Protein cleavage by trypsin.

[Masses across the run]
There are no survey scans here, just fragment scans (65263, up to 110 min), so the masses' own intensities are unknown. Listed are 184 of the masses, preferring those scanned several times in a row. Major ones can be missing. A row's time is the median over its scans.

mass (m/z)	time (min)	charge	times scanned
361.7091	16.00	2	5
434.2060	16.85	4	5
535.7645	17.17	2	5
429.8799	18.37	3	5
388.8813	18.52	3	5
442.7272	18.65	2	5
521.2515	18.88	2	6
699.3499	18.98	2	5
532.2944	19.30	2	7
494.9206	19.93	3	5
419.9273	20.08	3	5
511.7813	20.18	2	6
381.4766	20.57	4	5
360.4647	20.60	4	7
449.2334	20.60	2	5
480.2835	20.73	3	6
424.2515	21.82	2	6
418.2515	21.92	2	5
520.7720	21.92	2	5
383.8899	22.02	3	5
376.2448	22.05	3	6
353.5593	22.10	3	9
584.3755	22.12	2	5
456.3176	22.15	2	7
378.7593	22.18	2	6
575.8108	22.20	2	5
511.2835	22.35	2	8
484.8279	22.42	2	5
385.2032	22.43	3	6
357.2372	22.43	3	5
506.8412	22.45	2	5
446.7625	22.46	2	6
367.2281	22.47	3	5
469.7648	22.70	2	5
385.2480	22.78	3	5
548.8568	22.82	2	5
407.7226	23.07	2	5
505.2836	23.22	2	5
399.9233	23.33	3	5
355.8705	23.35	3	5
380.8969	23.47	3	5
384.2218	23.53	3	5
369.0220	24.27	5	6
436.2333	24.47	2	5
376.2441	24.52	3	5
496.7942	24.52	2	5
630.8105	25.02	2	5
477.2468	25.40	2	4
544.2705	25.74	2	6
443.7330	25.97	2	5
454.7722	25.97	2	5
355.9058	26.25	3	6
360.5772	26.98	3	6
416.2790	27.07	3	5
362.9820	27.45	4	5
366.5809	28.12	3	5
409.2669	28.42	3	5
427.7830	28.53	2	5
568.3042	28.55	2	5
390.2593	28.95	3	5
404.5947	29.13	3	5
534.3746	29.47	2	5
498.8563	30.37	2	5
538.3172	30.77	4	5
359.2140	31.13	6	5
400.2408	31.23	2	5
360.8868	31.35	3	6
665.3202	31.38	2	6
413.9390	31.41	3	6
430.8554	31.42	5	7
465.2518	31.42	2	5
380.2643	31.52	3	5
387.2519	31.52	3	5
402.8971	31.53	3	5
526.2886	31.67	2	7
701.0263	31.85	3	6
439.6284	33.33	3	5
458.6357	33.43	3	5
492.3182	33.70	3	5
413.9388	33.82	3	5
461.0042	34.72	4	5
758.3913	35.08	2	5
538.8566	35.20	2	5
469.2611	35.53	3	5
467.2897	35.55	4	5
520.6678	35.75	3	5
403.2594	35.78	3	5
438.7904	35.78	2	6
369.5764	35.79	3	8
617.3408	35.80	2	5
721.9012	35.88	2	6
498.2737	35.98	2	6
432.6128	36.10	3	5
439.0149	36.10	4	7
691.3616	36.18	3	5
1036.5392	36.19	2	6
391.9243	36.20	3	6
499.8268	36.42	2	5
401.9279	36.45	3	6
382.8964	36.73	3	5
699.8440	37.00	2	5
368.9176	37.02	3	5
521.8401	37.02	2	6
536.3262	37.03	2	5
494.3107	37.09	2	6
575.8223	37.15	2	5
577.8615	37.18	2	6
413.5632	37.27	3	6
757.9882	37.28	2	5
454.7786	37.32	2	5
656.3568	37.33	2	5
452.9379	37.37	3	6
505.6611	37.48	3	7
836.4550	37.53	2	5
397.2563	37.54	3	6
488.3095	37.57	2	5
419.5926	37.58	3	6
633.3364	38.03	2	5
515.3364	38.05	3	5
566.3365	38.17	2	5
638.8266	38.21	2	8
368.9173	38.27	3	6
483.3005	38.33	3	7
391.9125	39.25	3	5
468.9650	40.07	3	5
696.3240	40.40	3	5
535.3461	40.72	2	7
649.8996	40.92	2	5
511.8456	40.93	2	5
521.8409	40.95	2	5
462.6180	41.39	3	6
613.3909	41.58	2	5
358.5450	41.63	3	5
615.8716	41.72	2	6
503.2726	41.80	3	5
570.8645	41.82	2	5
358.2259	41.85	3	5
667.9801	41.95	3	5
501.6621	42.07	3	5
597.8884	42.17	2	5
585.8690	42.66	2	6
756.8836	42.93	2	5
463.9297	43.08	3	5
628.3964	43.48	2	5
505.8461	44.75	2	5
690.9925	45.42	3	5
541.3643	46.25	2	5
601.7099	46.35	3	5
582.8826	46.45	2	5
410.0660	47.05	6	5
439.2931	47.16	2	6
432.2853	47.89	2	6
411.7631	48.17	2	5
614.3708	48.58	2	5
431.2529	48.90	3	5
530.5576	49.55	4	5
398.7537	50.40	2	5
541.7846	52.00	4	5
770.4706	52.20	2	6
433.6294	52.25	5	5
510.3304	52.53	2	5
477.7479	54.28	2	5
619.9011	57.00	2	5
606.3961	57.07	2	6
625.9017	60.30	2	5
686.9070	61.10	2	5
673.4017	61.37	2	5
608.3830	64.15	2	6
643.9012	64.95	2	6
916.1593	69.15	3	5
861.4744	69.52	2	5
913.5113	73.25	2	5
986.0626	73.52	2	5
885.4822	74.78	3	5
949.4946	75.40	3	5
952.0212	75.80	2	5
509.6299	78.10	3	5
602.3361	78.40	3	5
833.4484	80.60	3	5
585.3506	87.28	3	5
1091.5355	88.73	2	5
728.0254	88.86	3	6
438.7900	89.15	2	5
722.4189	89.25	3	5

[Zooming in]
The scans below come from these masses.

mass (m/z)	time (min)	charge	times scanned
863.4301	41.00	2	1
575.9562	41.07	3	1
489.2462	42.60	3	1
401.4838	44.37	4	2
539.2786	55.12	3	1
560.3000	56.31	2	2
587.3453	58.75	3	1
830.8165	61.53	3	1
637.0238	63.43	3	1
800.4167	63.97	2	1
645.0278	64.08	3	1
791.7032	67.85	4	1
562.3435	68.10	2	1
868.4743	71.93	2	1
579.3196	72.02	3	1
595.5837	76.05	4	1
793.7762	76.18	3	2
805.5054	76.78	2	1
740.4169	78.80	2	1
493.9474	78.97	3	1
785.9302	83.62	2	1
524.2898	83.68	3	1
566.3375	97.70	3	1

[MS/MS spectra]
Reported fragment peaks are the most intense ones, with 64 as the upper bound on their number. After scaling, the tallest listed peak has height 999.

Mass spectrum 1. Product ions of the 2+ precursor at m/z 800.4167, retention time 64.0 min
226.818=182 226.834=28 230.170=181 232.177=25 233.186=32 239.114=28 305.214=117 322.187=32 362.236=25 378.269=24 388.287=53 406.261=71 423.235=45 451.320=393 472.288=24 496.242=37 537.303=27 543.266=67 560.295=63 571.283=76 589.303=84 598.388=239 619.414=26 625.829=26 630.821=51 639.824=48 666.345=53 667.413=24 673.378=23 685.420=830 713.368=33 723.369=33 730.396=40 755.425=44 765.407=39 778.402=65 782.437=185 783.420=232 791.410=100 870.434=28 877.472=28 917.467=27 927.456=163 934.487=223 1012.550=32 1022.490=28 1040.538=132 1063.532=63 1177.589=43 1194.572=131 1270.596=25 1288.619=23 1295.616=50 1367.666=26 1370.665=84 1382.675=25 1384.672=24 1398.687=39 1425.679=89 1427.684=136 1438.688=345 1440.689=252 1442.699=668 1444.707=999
Top hit: (tmtpro)-TMEGFGIHTFR [near certain]
Fragment ions: 934.487 y_8+, 927.456 b_6+, 1040.538 b_7+, 1194.572 y_10+, 305.214 whole tag, 791.410 p-H2O++, 589.303 b_8++, 406.261 b_1+, 543.266 y_4-NH3+, 560.295 y_4+, 1063.532 y_9+, 666.345 b_3+, 630.821 b_9-H2O++, 639.824 b_9++, 423.235 y_3+, 1177.589 b_8+, 730.396 y_6+, 723.369 b_4+, 713.368 b_10++, 322.187 y_2+, 1012.550 a_7+, 877.472 y_7+, 870.434 b_5+, 917.467 y_8-NH3+, 537.303 b_2+, 378.269 a_1+, 673.378 y_5+

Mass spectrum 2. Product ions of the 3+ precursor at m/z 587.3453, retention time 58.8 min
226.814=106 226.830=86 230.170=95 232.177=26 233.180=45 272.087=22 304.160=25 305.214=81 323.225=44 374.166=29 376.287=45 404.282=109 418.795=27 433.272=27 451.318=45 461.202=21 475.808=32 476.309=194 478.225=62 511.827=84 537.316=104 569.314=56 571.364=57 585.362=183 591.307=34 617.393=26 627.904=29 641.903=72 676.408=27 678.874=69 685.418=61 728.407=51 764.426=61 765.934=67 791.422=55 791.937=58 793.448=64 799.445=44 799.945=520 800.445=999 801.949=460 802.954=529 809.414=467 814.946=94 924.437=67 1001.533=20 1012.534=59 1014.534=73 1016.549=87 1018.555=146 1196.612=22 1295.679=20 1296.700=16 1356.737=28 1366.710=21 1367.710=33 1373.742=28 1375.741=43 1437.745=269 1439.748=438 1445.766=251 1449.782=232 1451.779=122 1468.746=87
Top hit: (tmtpro)-VK(tmtpro)DAFLSSER [near certain]
Fragment ions: 809.414 y_7+, 476.309 b_3++, 585.362 b_5++, 404.282 b_1+, 511.827 b_4++, 305.214 whole tag, 641.903 b_6++, 678.874 y_9++, 924.437 y_8+, 793.448 b_9++, 478.225 y_4+, 685.418 b_7++, 376.287 a_1+, 591.307 y_5+, 374.166 y_3-NH3+, 1356.737 y_9+, 676.408 b_7-H2O++, 418.795 b_2++, 304.160 y_2+, 461.202 y_4-NH3+

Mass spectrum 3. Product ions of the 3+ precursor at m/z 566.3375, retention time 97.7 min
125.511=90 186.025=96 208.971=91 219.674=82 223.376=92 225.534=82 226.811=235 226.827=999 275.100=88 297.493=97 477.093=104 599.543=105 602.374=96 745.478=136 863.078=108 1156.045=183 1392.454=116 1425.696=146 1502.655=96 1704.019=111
Top hit: no reliable match

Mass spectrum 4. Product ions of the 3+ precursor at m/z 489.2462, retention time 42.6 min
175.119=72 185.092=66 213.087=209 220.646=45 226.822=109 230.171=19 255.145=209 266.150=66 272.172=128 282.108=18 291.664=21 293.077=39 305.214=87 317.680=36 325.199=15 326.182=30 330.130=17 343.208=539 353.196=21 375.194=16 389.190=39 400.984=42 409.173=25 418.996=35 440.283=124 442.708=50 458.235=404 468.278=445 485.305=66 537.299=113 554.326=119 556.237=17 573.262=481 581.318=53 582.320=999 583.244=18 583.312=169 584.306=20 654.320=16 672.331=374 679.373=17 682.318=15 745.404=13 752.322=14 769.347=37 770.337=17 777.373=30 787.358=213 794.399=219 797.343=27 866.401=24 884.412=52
Top hit: (tmtpro)-YNPDVDDAPR [near certain]
Fragment ions: 582.320 b_2+, 343.208 y_3+, 573.262 y_5+, 468.278 b_1+, 458.235 y_4+, 672.331 y_6+, 794.399 b_4+, 787.358 y_7+, 213.087 int(PD), 255.145 y_2-NH3+, 272.172 y_2+, 440.283 a_1+, 554.326 a_2+, 305.214 whole tag, 175.119 y_1+, 185.092 int(PD-CO), 884.412 y_8+, 442.708 y_8++, 769.347 y_7-H2O+, 326.182 y_3-NH3+, 777.373 b_4-NH3+, 866.401 y_8-H2O+, 770.337 y_7-NH3+, 556.237 y_5-NH3+, 679.373 b_3+, 330.130 int(DVD), 654.320 y_6-H2O+, 325.199 y_3-H2O+

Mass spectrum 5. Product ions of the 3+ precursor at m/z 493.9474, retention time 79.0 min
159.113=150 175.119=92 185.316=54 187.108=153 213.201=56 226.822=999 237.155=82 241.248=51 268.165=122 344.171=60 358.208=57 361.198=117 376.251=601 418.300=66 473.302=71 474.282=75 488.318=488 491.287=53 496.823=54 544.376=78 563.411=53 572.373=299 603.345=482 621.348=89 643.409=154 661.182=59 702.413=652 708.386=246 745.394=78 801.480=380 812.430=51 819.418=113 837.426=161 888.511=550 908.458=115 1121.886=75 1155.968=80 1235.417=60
Top hit: (tmtpro)-APVAESFIWR [near certain]
Fragment ions: 376.251 b_1+, 572.373 b_3+, 708.386 y_5+, 837.426 y_6+, 643.409 b_4+, 268.165 int(PVA), 361.198 y_2+, 908.458 y_7+, 819.418 y_6-H2O+, 175.119 y_1+, 621.348 y_4+, 544.376 a_3+, 474.282 y_3+, 473.302 b_2+, 344.171 y_2-NH3+

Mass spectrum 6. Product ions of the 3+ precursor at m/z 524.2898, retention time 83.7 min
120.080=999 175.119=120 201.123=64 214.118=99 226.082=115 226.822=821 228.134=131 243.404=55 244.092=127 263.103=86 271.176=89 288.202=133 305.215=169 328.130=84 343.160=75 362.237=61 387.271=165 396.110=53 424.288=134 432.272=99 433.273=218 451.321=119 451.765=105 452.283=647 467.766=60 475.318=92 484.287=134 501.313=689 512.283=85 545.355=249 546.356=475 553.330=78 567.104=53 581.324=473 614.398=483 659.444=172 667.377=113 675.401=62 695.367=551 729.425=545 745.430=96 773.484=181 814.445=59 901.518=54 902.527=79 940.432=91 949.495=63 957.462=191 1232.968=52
Top hit: (tmtpro)-FENFDINVLR [near certain]
Fragment ions: 120.080 imm. F, 501.313 y_4+, 452.283 b_1+, 695.367 b_3+, 729.425 y_6+, 614.398 y_5+, 581.324 b_2+, 957.462 b_5+, 305.215 whole tag, 387.271 y_3+, 484.287 y_4-NH3+, 424.288 a_1+, 288.202 y_2+, 228.134 int(IN), 244.092 int(EN), 175.119 y_1+, 226.082 int(EN-H2O), 667.377 a_3+, 214.118 int(NV), 940.432 b_5-NH3+, 271.176 y_2-NH3+, 263.103 int(FD), 553.330 a_2+, 343.160 int(DIN)

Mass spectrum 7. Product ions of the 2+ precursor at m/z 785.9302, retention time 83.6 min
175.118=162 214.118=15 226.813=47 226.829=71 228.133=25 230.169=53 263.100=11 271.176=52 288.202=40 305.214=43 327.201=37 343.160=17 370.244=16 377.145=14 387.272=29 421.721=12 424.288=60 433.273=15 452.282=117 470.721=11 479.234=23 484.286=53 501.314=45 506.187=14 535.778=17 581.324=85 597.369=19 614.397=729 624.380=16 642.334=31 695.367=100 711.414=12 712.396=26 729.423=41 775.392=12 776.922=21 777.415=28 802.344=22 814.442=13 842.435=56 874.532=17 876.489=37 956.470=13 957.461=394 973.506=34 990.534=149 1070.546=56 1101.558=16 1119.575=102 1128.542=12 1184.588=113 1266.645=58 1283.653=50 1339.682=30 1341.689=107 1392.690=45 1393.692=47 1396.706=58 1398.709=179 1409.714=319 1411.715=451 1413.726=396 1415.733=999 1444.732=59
Same neutral mass as scan 6, in a different charge state and at about the same time. The peaks in common include that scan's b_3+, b_5+, y_1+, y_2+, y_3+, y_4+, y_5+ and y_6+.
Top hit: (tmtpro)-FENFDINVLR [near certain]
Fragment ions: 614.397 y_5+, 957.461 b_5+, 175.118 y_1+, 990.534 y_8+, 452.282 b_1+, 1184.588 b_7+, 1119.575 y_9+, 695.367 b_3+, 581.324 b_2+, 424.288 a_1+, 842.435 b_4+, 1070.546 b_6+, 484.286 y_4-NH3+, 271.176 y_2-NH3+, 1283.653 b_8+, 501.314 y_4+, 305.214 whole tag, 729.423 y_6+, 288.202 y_2+, 327.201 int(INV), 876.489 y_7+, 973.506 y_8-NH3+, 387.272 y_3+, 777.415 p-NH3++, 712.396 y_6-NH3+, 228.133 int(IN), 776.922 p-H2O++, 597.369 y_5-NH3+, 343.160 int(DIN), 1101.558 y_9-H2O+, 370.244 y_3-NH3+, 214.118 int(NV), 506.187 int(ENFD), 377.145 int(NFD), 814.442 a_4+, 711.414 y_6-H2O+, 263.100 int(FD)

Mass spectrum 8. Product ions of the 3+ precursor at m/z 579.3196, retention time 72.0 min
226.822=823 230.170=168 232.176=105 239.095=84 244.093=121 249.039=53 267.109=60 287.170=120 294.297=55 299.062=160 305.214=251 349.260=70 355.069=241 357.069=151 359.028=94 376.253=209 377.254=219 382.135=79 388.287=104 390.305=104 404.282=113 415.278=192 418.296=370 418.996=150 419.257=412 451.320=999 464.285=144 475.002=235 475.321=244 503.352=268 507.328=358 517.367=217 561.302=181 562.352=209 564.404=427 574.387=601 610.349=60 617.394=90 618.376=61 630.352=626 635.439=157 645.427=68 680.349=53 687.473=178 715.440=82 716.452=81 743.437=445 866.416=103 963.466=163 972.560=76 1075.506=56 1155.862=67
Top hit: (tmtpro)-IVQQPGETWFAR [very likely]
Fragment ions: 418.296 b_1+, 305.214 whole tag, 517.367 b_2+, 963.466 y_8+, 390.305 a_1+, 866.416 y_7+, 645.427 b_3+, 680.349 y_5+

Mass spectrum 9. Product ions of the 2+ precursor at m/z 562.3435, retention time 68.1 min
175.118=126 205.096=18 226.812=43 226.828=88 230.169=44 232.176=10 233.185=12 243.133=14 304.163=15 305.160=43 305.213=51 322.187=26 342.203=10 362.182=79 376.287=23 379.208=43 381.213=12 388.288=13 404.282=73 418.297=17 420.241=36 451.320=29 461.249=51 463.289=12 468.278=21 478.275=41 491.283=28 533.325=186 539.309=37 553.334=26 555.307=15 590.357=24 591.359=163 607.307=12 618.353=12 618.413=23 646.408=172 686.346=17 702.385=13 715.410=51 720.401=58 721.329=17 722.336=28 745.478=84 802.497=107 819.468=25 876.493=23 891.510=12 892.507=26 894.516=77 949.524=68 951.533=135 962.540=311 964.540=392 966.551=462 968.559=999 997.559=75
Top hit: (tmtpro)-VEIVGFR [near certain]
Fragment ions: 533.325 b_2+, 646.408 b_3+, 591.359 y_5+, 175.118 y_1+, 802.497 b_5+, 745.478 b_4+, 362.182 y_3-NH3+, 404.282 b_1+, 720.401 y_6+, 461.249 y_4-NH3+, 305.213 whole tag, 305.160 y_2-NH3+, 379.208 y_3+, 478.275 y_4+, 553.334 p-H2O++, 322.187 y_2+, 376.287 a_1+, 618.413 a_3+, 304.163 int(VGF), 702.385 y_6-H2O+, 342.203 int(EIV)

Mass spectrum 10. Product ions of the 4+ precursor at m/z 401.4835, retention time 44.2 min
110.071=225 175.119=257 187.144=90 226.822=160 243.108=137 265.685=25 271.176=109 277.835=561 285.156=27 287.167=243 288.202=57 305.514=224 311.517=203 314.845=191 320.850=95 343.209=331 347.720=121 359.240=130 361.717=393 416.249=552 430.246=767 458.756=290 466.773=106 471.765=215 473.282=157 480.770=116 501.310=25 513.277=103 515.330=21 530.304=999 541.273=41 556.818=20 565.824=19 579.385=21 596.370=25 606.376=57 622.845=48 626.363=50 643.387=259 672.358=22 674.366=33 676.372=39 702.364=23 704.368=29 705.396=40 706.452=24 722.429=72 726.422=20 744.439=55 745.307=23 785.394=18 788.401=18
Top hit: (tmtpro)-RGFGHTLGNALR [near certain]
Fragment ions: 530.304 y_5+, 430.246 b_5++, 361.717 b_4++, 643.387 y_6+, 175.119 y_1+, 287.167 b_5+++, 110.071 imm. H, 471.765 b_6-H2O++, 473.282 y_4+, 243.108 int(GNA), 359.240 y_3+, 480.770 b_6++, 271.176 y_2-NH3+, 513.277 y_5-NH3+, 320.850 b_6+++, 722.429 b_4+, 288.202 y_2+, 744.439 y_7+, 626.363 y_6-NH3+, 622.845 b_9++, 705.396 b_4-NH3+, 285.156 int(LGN), 501.310 b_2-NH3+, 556.818 b_8-H2O++, 726.422 y_7-H2O+, 565.824 b_8++

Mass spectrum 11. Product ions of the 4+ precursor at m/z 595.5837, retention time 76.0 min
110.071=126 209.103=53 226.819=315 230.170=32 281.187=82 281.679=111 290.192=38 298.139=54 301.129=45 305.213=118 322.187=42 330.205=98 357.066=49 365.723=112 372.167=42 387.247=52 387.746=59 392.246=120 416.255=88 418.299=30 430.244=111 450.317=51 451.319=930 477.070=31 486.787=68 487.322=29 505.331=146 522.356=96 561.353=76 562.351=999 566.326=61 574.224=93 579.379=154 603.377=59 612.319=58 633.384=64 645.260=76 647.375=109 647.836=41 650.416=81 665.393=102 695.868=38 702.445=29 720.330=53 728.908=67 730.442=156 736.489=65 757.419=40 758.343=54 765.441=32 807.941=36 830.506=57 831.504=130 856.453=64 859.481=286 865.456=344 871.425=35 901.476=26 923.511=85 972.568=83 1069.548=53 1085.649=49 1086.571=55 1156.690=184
Top hit: (tmtpro)-SLGPAELLAHYGTDAQK(tmtpro) [near certain]
Fragment ions: 562.351 b_3+, 451.319 y_1+, 865.456 b_14++, 859.481 b_6+, 1156.690 b_9+, 730.442 b_5+, 579.379 y_2+, 505.331 b_2+, 110.071 imm. H, 392.246 b_1+, 305.213 whole tag, 281.679 y_2-NH3++, 647.375 b_10++, 923.511 y_6+, 972.568 b_7+, 650.416 y_3+, 728.908 b_11++, 633.384 y_3-NH3+, 856.453 b_14-H2O++, 612.319 y_8++, 1086.571 y_7+, 298.139 int(PAE), 1069.548 y_7-NH3+, 209.103 int(AH), 1085.649 b_8+, 301.129 int(HY), 372.167 int(AHY), 322.187 int(LAH), 647.836 y_9++, 757.419 b_12++, 695.868 y_10-NH3++, 290.192 y_2++, 807.941 b_13++, 765.441 y_4+, 702.445 a_5+, 487.322 b_2-H2O+

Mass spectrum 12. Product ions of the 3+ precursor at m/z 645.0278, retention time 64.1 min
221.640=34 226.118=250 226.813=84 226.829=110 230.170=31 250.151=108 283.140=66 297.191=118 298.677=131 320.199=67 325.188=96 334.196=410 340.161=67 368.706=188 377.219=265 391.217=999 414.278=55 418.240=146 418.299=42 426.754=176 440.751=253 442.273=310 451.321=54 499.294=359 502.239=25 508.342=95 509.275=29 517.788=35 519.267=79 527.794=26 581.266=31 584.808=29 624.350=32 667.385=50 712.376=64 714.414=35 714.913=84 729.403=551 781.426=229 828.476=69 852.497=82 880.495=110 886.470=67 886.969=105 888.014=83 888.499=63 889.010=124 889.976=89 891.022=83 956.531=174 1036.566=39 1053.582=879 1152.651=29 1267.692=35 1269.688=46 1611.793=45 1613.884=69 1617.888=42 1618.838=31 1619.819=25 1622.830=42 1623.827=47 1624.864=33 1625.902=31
Top hit: (tmtpro)-HGPANVPGAVPLWSAR [near certain]
Fragment ions: 391.217 b_5++, 1053.582 y_10+, 729.403 y_6+, 334.196 b_4++, 499.294 b_2+, 442.273 b_1+, 440.751 b_6++, 226.118 int(GPA), 781.426 b_5+, 956.531 y_9+, 298.677 b_3++, 880.495 b_6+, 250.151 b_2++, 325.188 b_4-H2O++, 852.497 a_6+, 519.267 y_4+, 828.476 y_7+, 340.161 int(GPAN), 283.140 int(PAN), 712.376 y_6-NH3+, 414.278 a_1+, 667.385 b_4+, 1036.566 y_10-NH3+, 517.788 b_8++, 221.640 b_1++, 1152.651 y_11+, 509.275 b_8-NH3++, 502.239 y_4-NH3+

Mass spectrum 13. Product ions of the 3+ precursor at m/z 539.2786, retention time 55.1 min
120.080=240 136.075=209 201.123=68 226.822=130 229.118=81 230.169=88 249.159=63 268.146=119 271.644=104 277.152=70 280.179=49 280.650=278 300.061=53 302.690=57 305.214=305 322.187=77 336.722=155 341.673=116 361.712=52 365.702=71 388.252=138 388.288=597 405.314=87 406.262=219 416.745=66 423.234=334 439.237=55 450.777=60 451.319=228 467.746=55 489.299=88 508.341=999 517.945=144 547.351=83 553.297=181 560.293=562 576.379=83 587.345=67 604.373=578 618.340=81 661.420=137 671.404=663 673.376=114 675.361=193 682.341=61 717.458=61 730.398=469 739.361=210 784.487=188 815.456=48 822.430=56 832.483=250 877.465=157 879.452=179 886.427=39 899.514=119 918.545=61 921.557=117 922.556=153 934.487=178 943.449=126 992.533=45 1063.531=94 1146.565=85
Relative to scan 1, the neutral mass is about 16.00 Da heavier. The peaks in common include scan 1's y_2+, y_3+, y_4+, y_5+, y_6+, y_7+, y_8+ and y_9+. Shifted by that mass: that scan's b_2+ to 553.297, b_3+ to 682.341, b_4+ to 739.361, b_5+ to 886.427, b_6+ to 943.449.
Top hit: (tmtpro)-TM(ox)EGFGIHTFR [near certain]
Fragment ions: 560.293 y_4+, 730.398 y_6+, 423.234 y_3+, 305.214 whole tag, 280.650 y_4++, 120.080 imm. F, 406.262 b_1+, 739.361 b_4+, 675.361 b_4-CH4SO+, 553.297 b_2+, 879.452 b_6-CH4SO+, 934.487 y_8+, 877.465 y_7+, 517.945 p-CH4SO+++, 943.449 b_6+, 673.376 y_5+, 271.644 y_4-H2O++, 1063.531 y_9+, 489.299 b_2-CH4SO+, 1146.565 y_10-CH4SO+, 618.340 b_3-CH4SO+, 322.187 y_2+, 365.702 y_6++, 682.341 b_3+, 822.430 b_5-CH4SO+, 467.746 y_8++, 439.237 y_7++, 992.533 b_7-CH4SO+, 886.427 b_5+

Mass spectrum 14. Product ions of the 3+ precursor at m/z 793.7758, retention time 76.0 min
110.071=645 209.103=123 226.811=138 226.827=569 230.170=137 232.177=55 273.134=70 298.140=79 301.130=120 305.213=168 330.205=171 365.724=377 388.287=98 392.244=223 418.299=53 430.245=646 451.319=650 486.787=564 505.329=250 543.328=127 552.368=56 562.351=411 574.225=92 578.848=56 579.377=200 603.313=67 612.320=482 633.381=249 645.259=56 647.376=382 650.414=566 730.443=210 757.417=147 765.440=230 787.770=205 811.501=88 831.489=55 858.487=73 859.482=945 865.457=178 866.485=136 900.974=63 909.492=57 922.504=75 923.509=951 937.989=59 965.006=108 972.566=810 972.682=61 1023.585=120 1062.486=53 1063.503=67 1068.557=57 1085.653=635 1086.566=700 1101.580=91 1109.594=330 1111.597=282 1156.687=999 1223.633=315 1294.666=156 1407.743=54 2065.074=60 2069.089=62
The same neutral mass as scan 11, in a different charge state and at about the same time. Recurring here: scan 11's b_14++, y_1+, y_2+, y_3+, y_4+, y_6+, y_7+ and y_8++.
Top hit: (tmtpro)-SLGPAELLAHYGTDAQK(tmtpro) [near certain]
Fragment ions: 1156.687 b_9+, 923.509 y_6+, 859.482 b_6+, 972.566 b_7+, 1086.566 y_7+, 451.319 y_1+, 110.071 imm. H, 1085.653 b_8+, 650.414 y_3+, 612.320 y_8++, 562.351 b_3+, 647.376 b_10++, 1223.633 y_8+, 505.329 b_2+, 633.381 y_3-NH3+, 765.440 y_4+, 392.244 b_1+, 730.443 b_5+, 787.770 p-H2O+++, 579.377 y_2+, 865.457 b_14++, 305.213 whole tag, 1294.666 y_9+, 757.417 b_12++, 866.485 y_5+, 209.103 int(AH), 301.130 int(HY), 965.006 b_16++, 298.140 int(PAE), 273.134 int(HY-CO), 603.313 y_8-H2O++, 900.974 b_15++, 937.989 y_15++, 909.492 y_14++, 1068.557 y_7-H2O+, 831.489 a_6+, 1407.743 y_10+

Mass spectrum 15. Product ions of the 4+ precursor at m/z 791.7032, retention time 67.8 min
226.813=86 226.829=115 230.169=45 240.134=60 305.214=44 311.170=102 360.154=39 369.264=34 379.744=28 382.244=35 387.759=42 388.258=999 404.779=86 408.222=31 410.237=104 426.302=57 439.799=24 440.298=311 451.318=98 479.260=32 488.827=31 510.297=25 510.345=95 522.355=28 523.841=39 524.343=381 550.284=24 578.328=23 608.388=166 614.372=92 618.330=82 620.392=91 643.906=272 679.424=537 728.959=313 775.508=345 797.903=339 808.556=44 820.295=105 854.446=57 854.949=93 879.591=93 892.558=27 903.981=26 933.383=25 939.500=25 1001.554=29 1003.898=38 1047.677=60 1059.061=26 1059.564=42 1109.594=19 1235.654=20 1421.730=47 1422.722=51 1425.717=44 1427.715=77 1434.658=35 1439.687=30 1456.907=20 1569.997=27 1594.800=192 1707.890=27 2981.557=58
Top hit: (tmtpro)-K(tmtpro)AAPAPAAAVIPFDTDEDPRAK(tmtpro) [near certain]
Fragment ions: 388.258 y_4++, 679.424 b_9++, 524.343 b_5++, 775.508 y_4+, 797.903 y_11++, 728.959 b_10++, 440.298 b_3++, 643.906 b_8++, 1594.800 y_11+, 608.388 b_7++, 410.237 int(PAAAV), 311.170 int(AAPA), 451.318 y_1+, 854.949 y_12++ isotope, 879.591 b_3+, 404.779 b_2++, 618.330 y_8++, 240.134 int(AAP), 1047.677 b_5+, 854.446 y_12++, 808.556 b_2+, 305.214 whole tag, 1059.564 y_17++ isotope, 360.154 int(PFD), 369.264 b_1++, 479.260 int(PAPAAA), 408.222 int(PAPAA), 488.827 b_4++, 379.744 y_4-NH3++, 522.355 y_2+, 1707.890 y_12+, 1569.997 b_11+, 1059.061 y_17++, 903.981 y_13++, 939.500 y_14++, 510.297 y_6++, 1235.654 y_8+, 1456.907 b_10+

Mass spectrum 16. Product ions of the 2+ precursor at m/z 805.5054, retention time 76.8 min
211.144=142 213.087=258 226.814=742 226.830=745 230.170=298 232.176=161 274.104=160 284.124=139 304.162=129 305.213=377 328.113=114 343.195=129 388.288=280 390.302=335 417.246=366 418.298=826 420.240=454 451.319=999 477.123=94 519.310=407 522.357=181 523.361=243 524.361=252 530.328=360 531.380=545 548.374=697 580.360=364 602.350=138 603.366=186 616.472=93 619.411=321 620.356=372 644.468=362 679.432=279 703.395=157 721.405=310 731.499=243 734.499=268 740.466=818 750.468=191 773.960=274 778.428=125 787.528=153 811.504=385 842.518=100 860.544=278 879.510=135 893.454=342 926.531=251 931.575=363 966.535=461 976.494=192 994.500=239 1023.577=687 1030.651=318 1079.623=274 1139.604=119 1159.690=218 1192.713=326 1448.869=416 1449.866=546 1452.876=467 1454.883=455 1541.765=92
Top hit: (tmtpro)-ILLSEAVEK(tmtpro) [near certain]
Fragment ions: 451.319 y_1+, 418.298 b_1+, 531.380 b_2+, 966.535 y_6+, 305.213 whole tag, 580.360 y_2+, 931.575 b_6+, 644.468 b_3+, 390.302 a_1+, 1192.713 y_8+, 1030.651 b_7+, 679.432 y_3+, 860.544 b_5+, 1079.623 y_7+, 731.499 b_4+, 1159.690 b_8+, 750.468 y_4+, 879.510 y_5+, 842.518 b_5-H2O+, 616.472 a_3+

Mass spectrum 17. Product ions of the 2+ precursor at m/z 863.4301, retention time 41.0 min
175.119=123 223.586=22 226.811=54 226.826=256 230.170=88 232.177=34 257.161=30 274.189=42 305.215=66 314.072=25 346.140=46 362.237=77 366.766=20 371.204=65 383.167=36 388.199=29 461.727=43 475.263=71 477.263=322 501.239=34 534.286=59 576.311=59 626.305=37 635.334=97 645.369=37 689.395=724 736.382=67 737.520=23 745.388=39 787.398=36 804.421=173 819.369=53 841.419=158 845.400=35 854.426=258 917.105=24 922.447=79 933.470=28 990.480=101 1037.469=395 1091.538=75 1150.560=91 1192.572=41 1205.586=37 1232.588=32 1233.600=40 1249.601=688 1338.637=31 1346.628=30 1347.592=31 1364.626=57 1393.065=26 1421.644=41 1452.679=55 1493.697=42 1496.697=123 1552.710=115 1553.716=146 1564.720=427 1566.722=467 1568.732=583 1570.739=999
Top hit: (tmtpro)-GDGTTGEDITSNVR [near certain]
Fragment ions: 689.395 y_6+, 1249.601 y_12+, 1037.469 b_8+, 477.263 b_2+, 854.426 p-H2O++, 804.421 y_7+, 175.119 y_1+, 990.480 y_9+, 635.334 b_4+, 1150.560 b_9+, 922.447 b_7+, 362.237 b_1+, 1091.538 y_10+, 475.263 y_4+, 736.382 b_5+, 305.215 whole tag, 371.204 y_3-NH3+, 534.286 b_3+, 576.311 y_5+, 1364.626 y_13+, 1452.679 b_12+, 274.189 y_2+, 1192.572 y_11+, 1233.600 b_10-H2O+, 787.398 y_7-NH3+, 1232.588 y_12-NH3+, 1347.592 y_13-NH3+, 1338.637 b_11+, 1346.628 y_13-H2O+, 257.161 y_2-NH3+, 933.470 y_8+

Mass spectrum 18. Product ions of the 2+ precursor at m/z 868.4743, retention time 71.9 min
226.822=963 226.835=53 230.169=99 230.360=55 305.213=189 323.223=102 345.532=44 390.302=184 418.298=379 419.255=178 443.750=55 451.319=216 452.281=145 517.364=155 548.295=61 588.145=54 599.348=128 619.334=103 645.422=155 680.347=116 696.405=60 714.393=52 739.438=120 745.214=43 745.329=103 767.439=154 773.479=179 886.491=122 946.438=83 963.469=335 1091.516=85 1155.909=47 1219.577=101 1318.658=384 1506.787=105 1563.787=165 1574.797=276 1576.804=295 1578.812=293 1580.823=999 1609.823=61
The same neutral mass as scan 8, in a different charge state and at about the same time. Shared peaks include scan 8's b_1+, b_2+, b_3+, y_5+ and y_8+.
Top hit: (tmtpro)-IVQQPGETWFAR [very likely]
Fragment ions: 1318.658 y_11+, 418.298 b_1+, 963.469 y_8+, 305.213 whole tag, 390.302 a_1+, 773.479 b_4+, 645.422 b_3+, 517.364 b_2+, 680.347 y_5+, 1219.577 y_10+, 1091.516 y_9+, 946.438 y_8-NH3+

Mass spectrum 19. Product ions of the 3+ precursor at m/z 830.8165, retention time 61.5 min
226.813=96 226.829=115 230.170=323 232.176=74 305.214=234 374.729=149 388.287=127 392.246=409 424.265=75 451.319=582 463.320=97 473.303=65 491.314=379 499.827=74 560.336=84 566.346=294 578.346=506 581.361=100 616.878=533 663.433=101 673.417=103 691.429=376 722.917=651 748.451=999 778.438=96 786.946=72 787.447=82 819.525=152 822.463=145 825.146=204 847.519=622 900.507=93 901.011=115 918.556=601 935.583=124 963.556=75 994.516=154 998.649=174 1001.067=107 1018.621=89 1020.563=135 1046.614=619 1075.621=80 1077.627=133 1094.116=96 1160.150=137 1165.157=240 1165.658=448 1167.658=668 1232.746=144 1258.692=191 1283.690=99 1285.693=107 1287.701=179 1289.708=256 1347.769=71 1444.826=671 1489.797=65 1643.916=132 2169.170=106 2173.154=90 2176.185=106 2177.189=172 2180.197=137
Top hit: (tmtpro)-SVSLGVAQPDAYK(tmtpro)DK(tmtpro) [near certain]
Fragment ions: 748.451 b_5+, 1444.826 y_7+, 722.917 y_7++, 847.519 b_6+, 1046.614 b_8+, 918.556 b_7+, 451.319 y_1+, 616.878 y_5++, 578.346 b_3+, 392.246 b_1+, 491.314 b_2+, 691.429 b_4+, 566.346 y_2+, 305.214 whole tag, 825.146 p-NH3+++, 1258.692 b_10+, 998.649 y_3+, 994.516 int(PDAYK(tmtpro)D), 819.525 a_6+, 822.463 y_9++, 1232.746 y_5+, 1020.563 b_14++, 1643.916 y_9+, 901.011 y_11++ isotope, 673.417 b_4-H2O+, 663.433 a_4+, 581.361 y_4++, 463.320 a_2+, 778.438 y_8-NH3++, 900.507 y_11++, 1018.621 a_8+, 560.336 b_3-H2O+, 787.447 y_8++ isotope, 499.827 y_3++, 786.946 y_8++, 1347.769 y_6+, 473.303 b_2-H2O+

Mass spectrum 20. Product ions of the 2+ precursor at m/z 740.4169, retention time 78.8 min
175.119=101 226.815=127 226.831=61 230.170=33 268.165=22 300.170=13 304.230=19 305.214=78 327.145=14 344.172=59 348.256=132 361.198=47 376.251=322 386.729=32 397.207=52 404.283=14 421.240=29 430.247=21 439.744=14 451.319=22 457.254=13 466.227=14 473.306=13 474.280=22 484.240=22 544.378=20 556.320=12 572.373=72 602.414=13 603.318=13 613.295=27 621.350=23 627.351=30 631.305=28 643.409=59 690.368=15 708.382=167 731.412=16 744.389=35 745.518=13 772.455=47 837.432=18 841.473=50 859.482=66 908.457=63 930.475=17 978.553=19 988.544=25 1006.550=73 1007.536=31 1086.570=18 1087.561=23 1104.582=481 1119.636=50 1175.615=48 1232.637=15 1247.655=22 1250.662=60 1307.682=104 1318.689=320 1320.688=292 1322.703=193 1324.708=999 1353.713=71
Same neutral mass as scan 5, in a different charge state and at about the same time. Shared peaks include scan 5's b_4+, y_1+, y_2+, y_3+, y_4+, y_5+, y_6+ and y_7+.
Top hit: (tmtpro)-APVAESFIWR [near certain]
Fragment ions: 1104.582 y_9+, 376.251 b_1+, 708.382 y_5+, 348.256 a_1+, 175.119 y_1+, 305.214 whole tag, 1006.550 b_7+, 572.373 b_3+, 859.482 b_6+, 908.457 y_7+, 643.409 b_4+, 344.172 y_2-NH3+, 397.207 int(PVAE), 841.473 b_6-H2O+, 1119.636 b_8+, 772.455 b_5+, 361.198 y_2+, 1007.536 y_8+, 631.305 int(PVAESF), 988.544 b_7-H2O+, 621.350 y_4+, 1087.561 y_9-NH3+, 268.165 int(PVA), 484.240 int(PVAES), 474.280 y_3+, 544.378 a_3+, 978.553 a_7+, 837.432 y_6+, 1086.570 y_9-H2O+, 731.412 p-H2O++, 690.368 y_5-H2O+, 457.254 y_3-NH3+, 473.306 b_2+, 300.170 int(IW)

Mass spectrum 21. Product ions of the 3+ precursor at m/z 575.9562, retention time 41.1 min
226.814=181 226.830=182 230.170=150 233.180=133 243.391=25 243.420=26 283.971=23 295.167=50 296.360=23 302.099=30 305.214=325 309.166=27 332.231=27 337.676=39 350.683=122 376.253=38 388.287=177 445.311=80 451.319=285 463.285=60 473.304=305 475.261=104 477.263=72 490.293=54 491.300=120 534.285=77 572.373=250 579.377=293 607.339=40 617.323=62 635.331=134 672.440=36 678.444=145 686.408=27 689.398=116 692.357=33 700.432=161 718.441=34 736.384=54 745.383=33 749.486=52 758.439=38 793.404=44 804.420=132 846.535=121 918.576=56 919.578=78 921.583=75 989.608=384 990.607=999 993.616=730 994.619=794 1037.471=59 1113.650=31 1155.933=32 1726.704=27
Same neutral mass as scan 17, in a different charge state and at about the same time. The peaks in common include that scan's b_2+, b_3+, b_4+, b_5+, b_8+, y_4+, y_6+ and y_7+.
Top hit: (tmtpro)-GDGTTGEDITSNVR [very likely]
Fragment ions: 305.214 whole tag, 635.331 b_4+, 804.420 y_7+, 689.398 y_6+, 475.261 y_4+, 534.285 b_3+, 477.263 b_2+, 617.323 b_4-H2O+, 1037.471 b_8+, 736.384 b_5+, 793.404 b_6+, 607.339 a_4+

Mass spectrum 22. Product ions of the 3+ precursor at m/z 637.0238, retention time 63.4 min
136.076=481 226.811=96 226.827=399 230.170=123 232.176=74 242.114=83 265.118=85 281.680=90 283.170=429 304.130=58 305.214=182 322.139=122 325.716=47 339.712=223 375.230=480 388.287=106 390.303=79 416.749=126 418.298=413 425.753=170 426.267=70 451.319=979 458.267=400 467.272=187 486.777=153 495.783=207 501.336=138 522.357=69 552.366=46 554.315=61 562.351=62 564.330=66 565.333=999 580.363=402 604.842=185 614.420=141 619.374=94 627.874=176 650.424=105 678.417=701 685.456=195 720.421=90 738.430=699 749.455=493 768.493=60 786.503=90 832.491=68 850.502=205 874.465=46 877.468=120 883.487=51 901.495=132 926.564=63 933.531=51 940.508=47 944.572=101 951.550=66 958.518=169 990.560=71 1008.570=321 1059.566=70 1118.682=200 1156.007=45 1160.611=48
Top hit: (tmtpro)-IM(ox)IATTGYTGEK(tmtpro) [near certain]
Fragment ions: 565.333 b_2+, 451.319 y_1+, 678.417 b_3+, 738.430 y_4+, 749.455 b_4+, 136.076 imm. Y, 418.298 b_1+, 580.363 y_2+, 1008.570 b_7+, 850.502 b_5+, 685.456 b_4-CH4SO+, 305.214 whole tag, 958.518 y_6+, 614.420 b_3-CH4SO+, 501.336 b_2-CH4SO+, 901.495 y_5+, 322.139 int(TGY), 650.424 a_3+, 944.572 b_7-CH4SO+, 619.374 y_3-H2O+, 786.503 b_5-CH4SO+, 281.680 y_2-H2O++, 720.421 y_4-H2O+, 265.118 int(YT), 390.303 a_1+, 990.560 b_7-H2O+, 1059.566 y_7+, 832.491 b_5-H2O+, 951.550 b_6+, 562.351 y_2-H2O+, 304.130 int(TGY-H2O), 883.487 y_5-H2O+, 933.531 b_6-H2O+, 1160.611 y_8+, 940.508 y_6-H2O+

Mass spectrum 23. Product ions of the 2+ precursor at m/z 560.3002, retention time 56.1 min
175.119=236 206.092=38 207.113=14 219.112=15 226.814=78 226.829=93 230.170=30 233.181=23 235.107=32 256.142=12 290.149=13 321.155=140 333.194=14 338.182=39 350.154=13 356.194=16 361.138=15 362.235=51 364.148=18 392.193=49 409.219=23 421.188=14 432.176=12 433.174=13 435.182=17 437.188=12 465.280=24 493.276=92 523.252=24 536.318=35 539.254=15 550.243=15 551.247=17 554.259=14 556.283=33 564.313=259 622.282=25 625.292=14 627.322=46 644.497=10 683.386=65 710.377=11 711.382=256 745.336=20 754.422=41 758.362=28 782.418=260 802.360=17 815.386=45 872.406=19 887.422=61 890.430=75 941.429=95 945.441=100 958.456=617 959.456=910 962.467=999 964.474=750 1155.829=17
Top hit: (tmtpro)-GMAFAYR [near certain]
Fragment ions: 782.418 b_5+, 564.313 b_3+, 711.382 b_4+, 175.119 y_1+, 321.155 y_2-NH3+, 493.276 b_2+, 683.386 a_4+, 362.235 b_1+, 392.193 y_3-NH3+, 627.322 y_5+, 754.422 a_5+, 338.182 y_2+, 536.318 a_3+, 556.283 y_4+, 758.362 y_6+, 465.280 a_2+, 409.219 y_3+, 421.188 int(MAFA), 350.154 int(MAF), 290.149 int(AFA)

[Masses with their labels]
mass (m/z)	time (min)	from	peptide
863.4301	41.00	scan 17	(tmtpro)-GDGTTGEDITSNVR
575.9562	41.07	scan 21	(tmtpro)-GDGTTGEDITSNVR
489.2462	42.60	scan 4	(tmtpro)-YNPDVDDAPR
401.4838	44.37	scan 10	(tmtpro)-RGFGHTLGNALR
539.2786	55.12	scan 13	(tmtpro)-TM(ox)EGFGIHTFR
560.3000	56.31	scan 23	(tmtpro)-GMAFAYR
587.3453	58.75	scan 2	(tmtpro)-VK(tmtpro)DAFLSSER
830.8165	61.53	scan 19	(tmtpro)-SVSLGVAQPDAYK(tmtpro)DK(tmtpro)
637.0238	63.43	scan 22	(tmtpro)-IM(ox)IATTGYTGEK(tmtpro)
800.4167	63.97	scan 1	(tmtpro)-TMEGFGIHTFR
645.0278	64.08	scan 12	(tmtpro)-HGPANVPGAVPLWSAR
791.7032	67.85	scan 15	(tmtpro)-K(tmtpro)AAPAPAAAVIPFDTDEDPRAK(tmtpro)
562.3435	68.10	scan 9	(tmtpro)-VEIVGFR
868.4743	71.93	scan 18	(tmtpro)-IVQQPGETWFAR
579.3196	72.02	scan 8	(tmtpro)-IVQQPGETWFAR
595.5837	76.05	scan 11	(tmtpro)-SLGPAELLAHYGTDAQK(tmtpro)
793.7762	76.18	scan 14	(tmtpro)-SLGPAELLAHYGTDAQK(tmtpro)
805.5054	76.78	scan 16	(tmtpro)-ILLSEAVEK(tmtpro)
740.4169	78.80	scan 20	(tmtpro)-APVAESFIWR
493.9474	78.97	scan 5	(tmtpro)-APVAESFIWR
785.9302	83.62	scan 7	(tmtpro)-FENFDINVLR
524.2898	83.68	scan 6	(tmtpro)-FENFDINVLR
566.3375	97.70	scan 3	unknown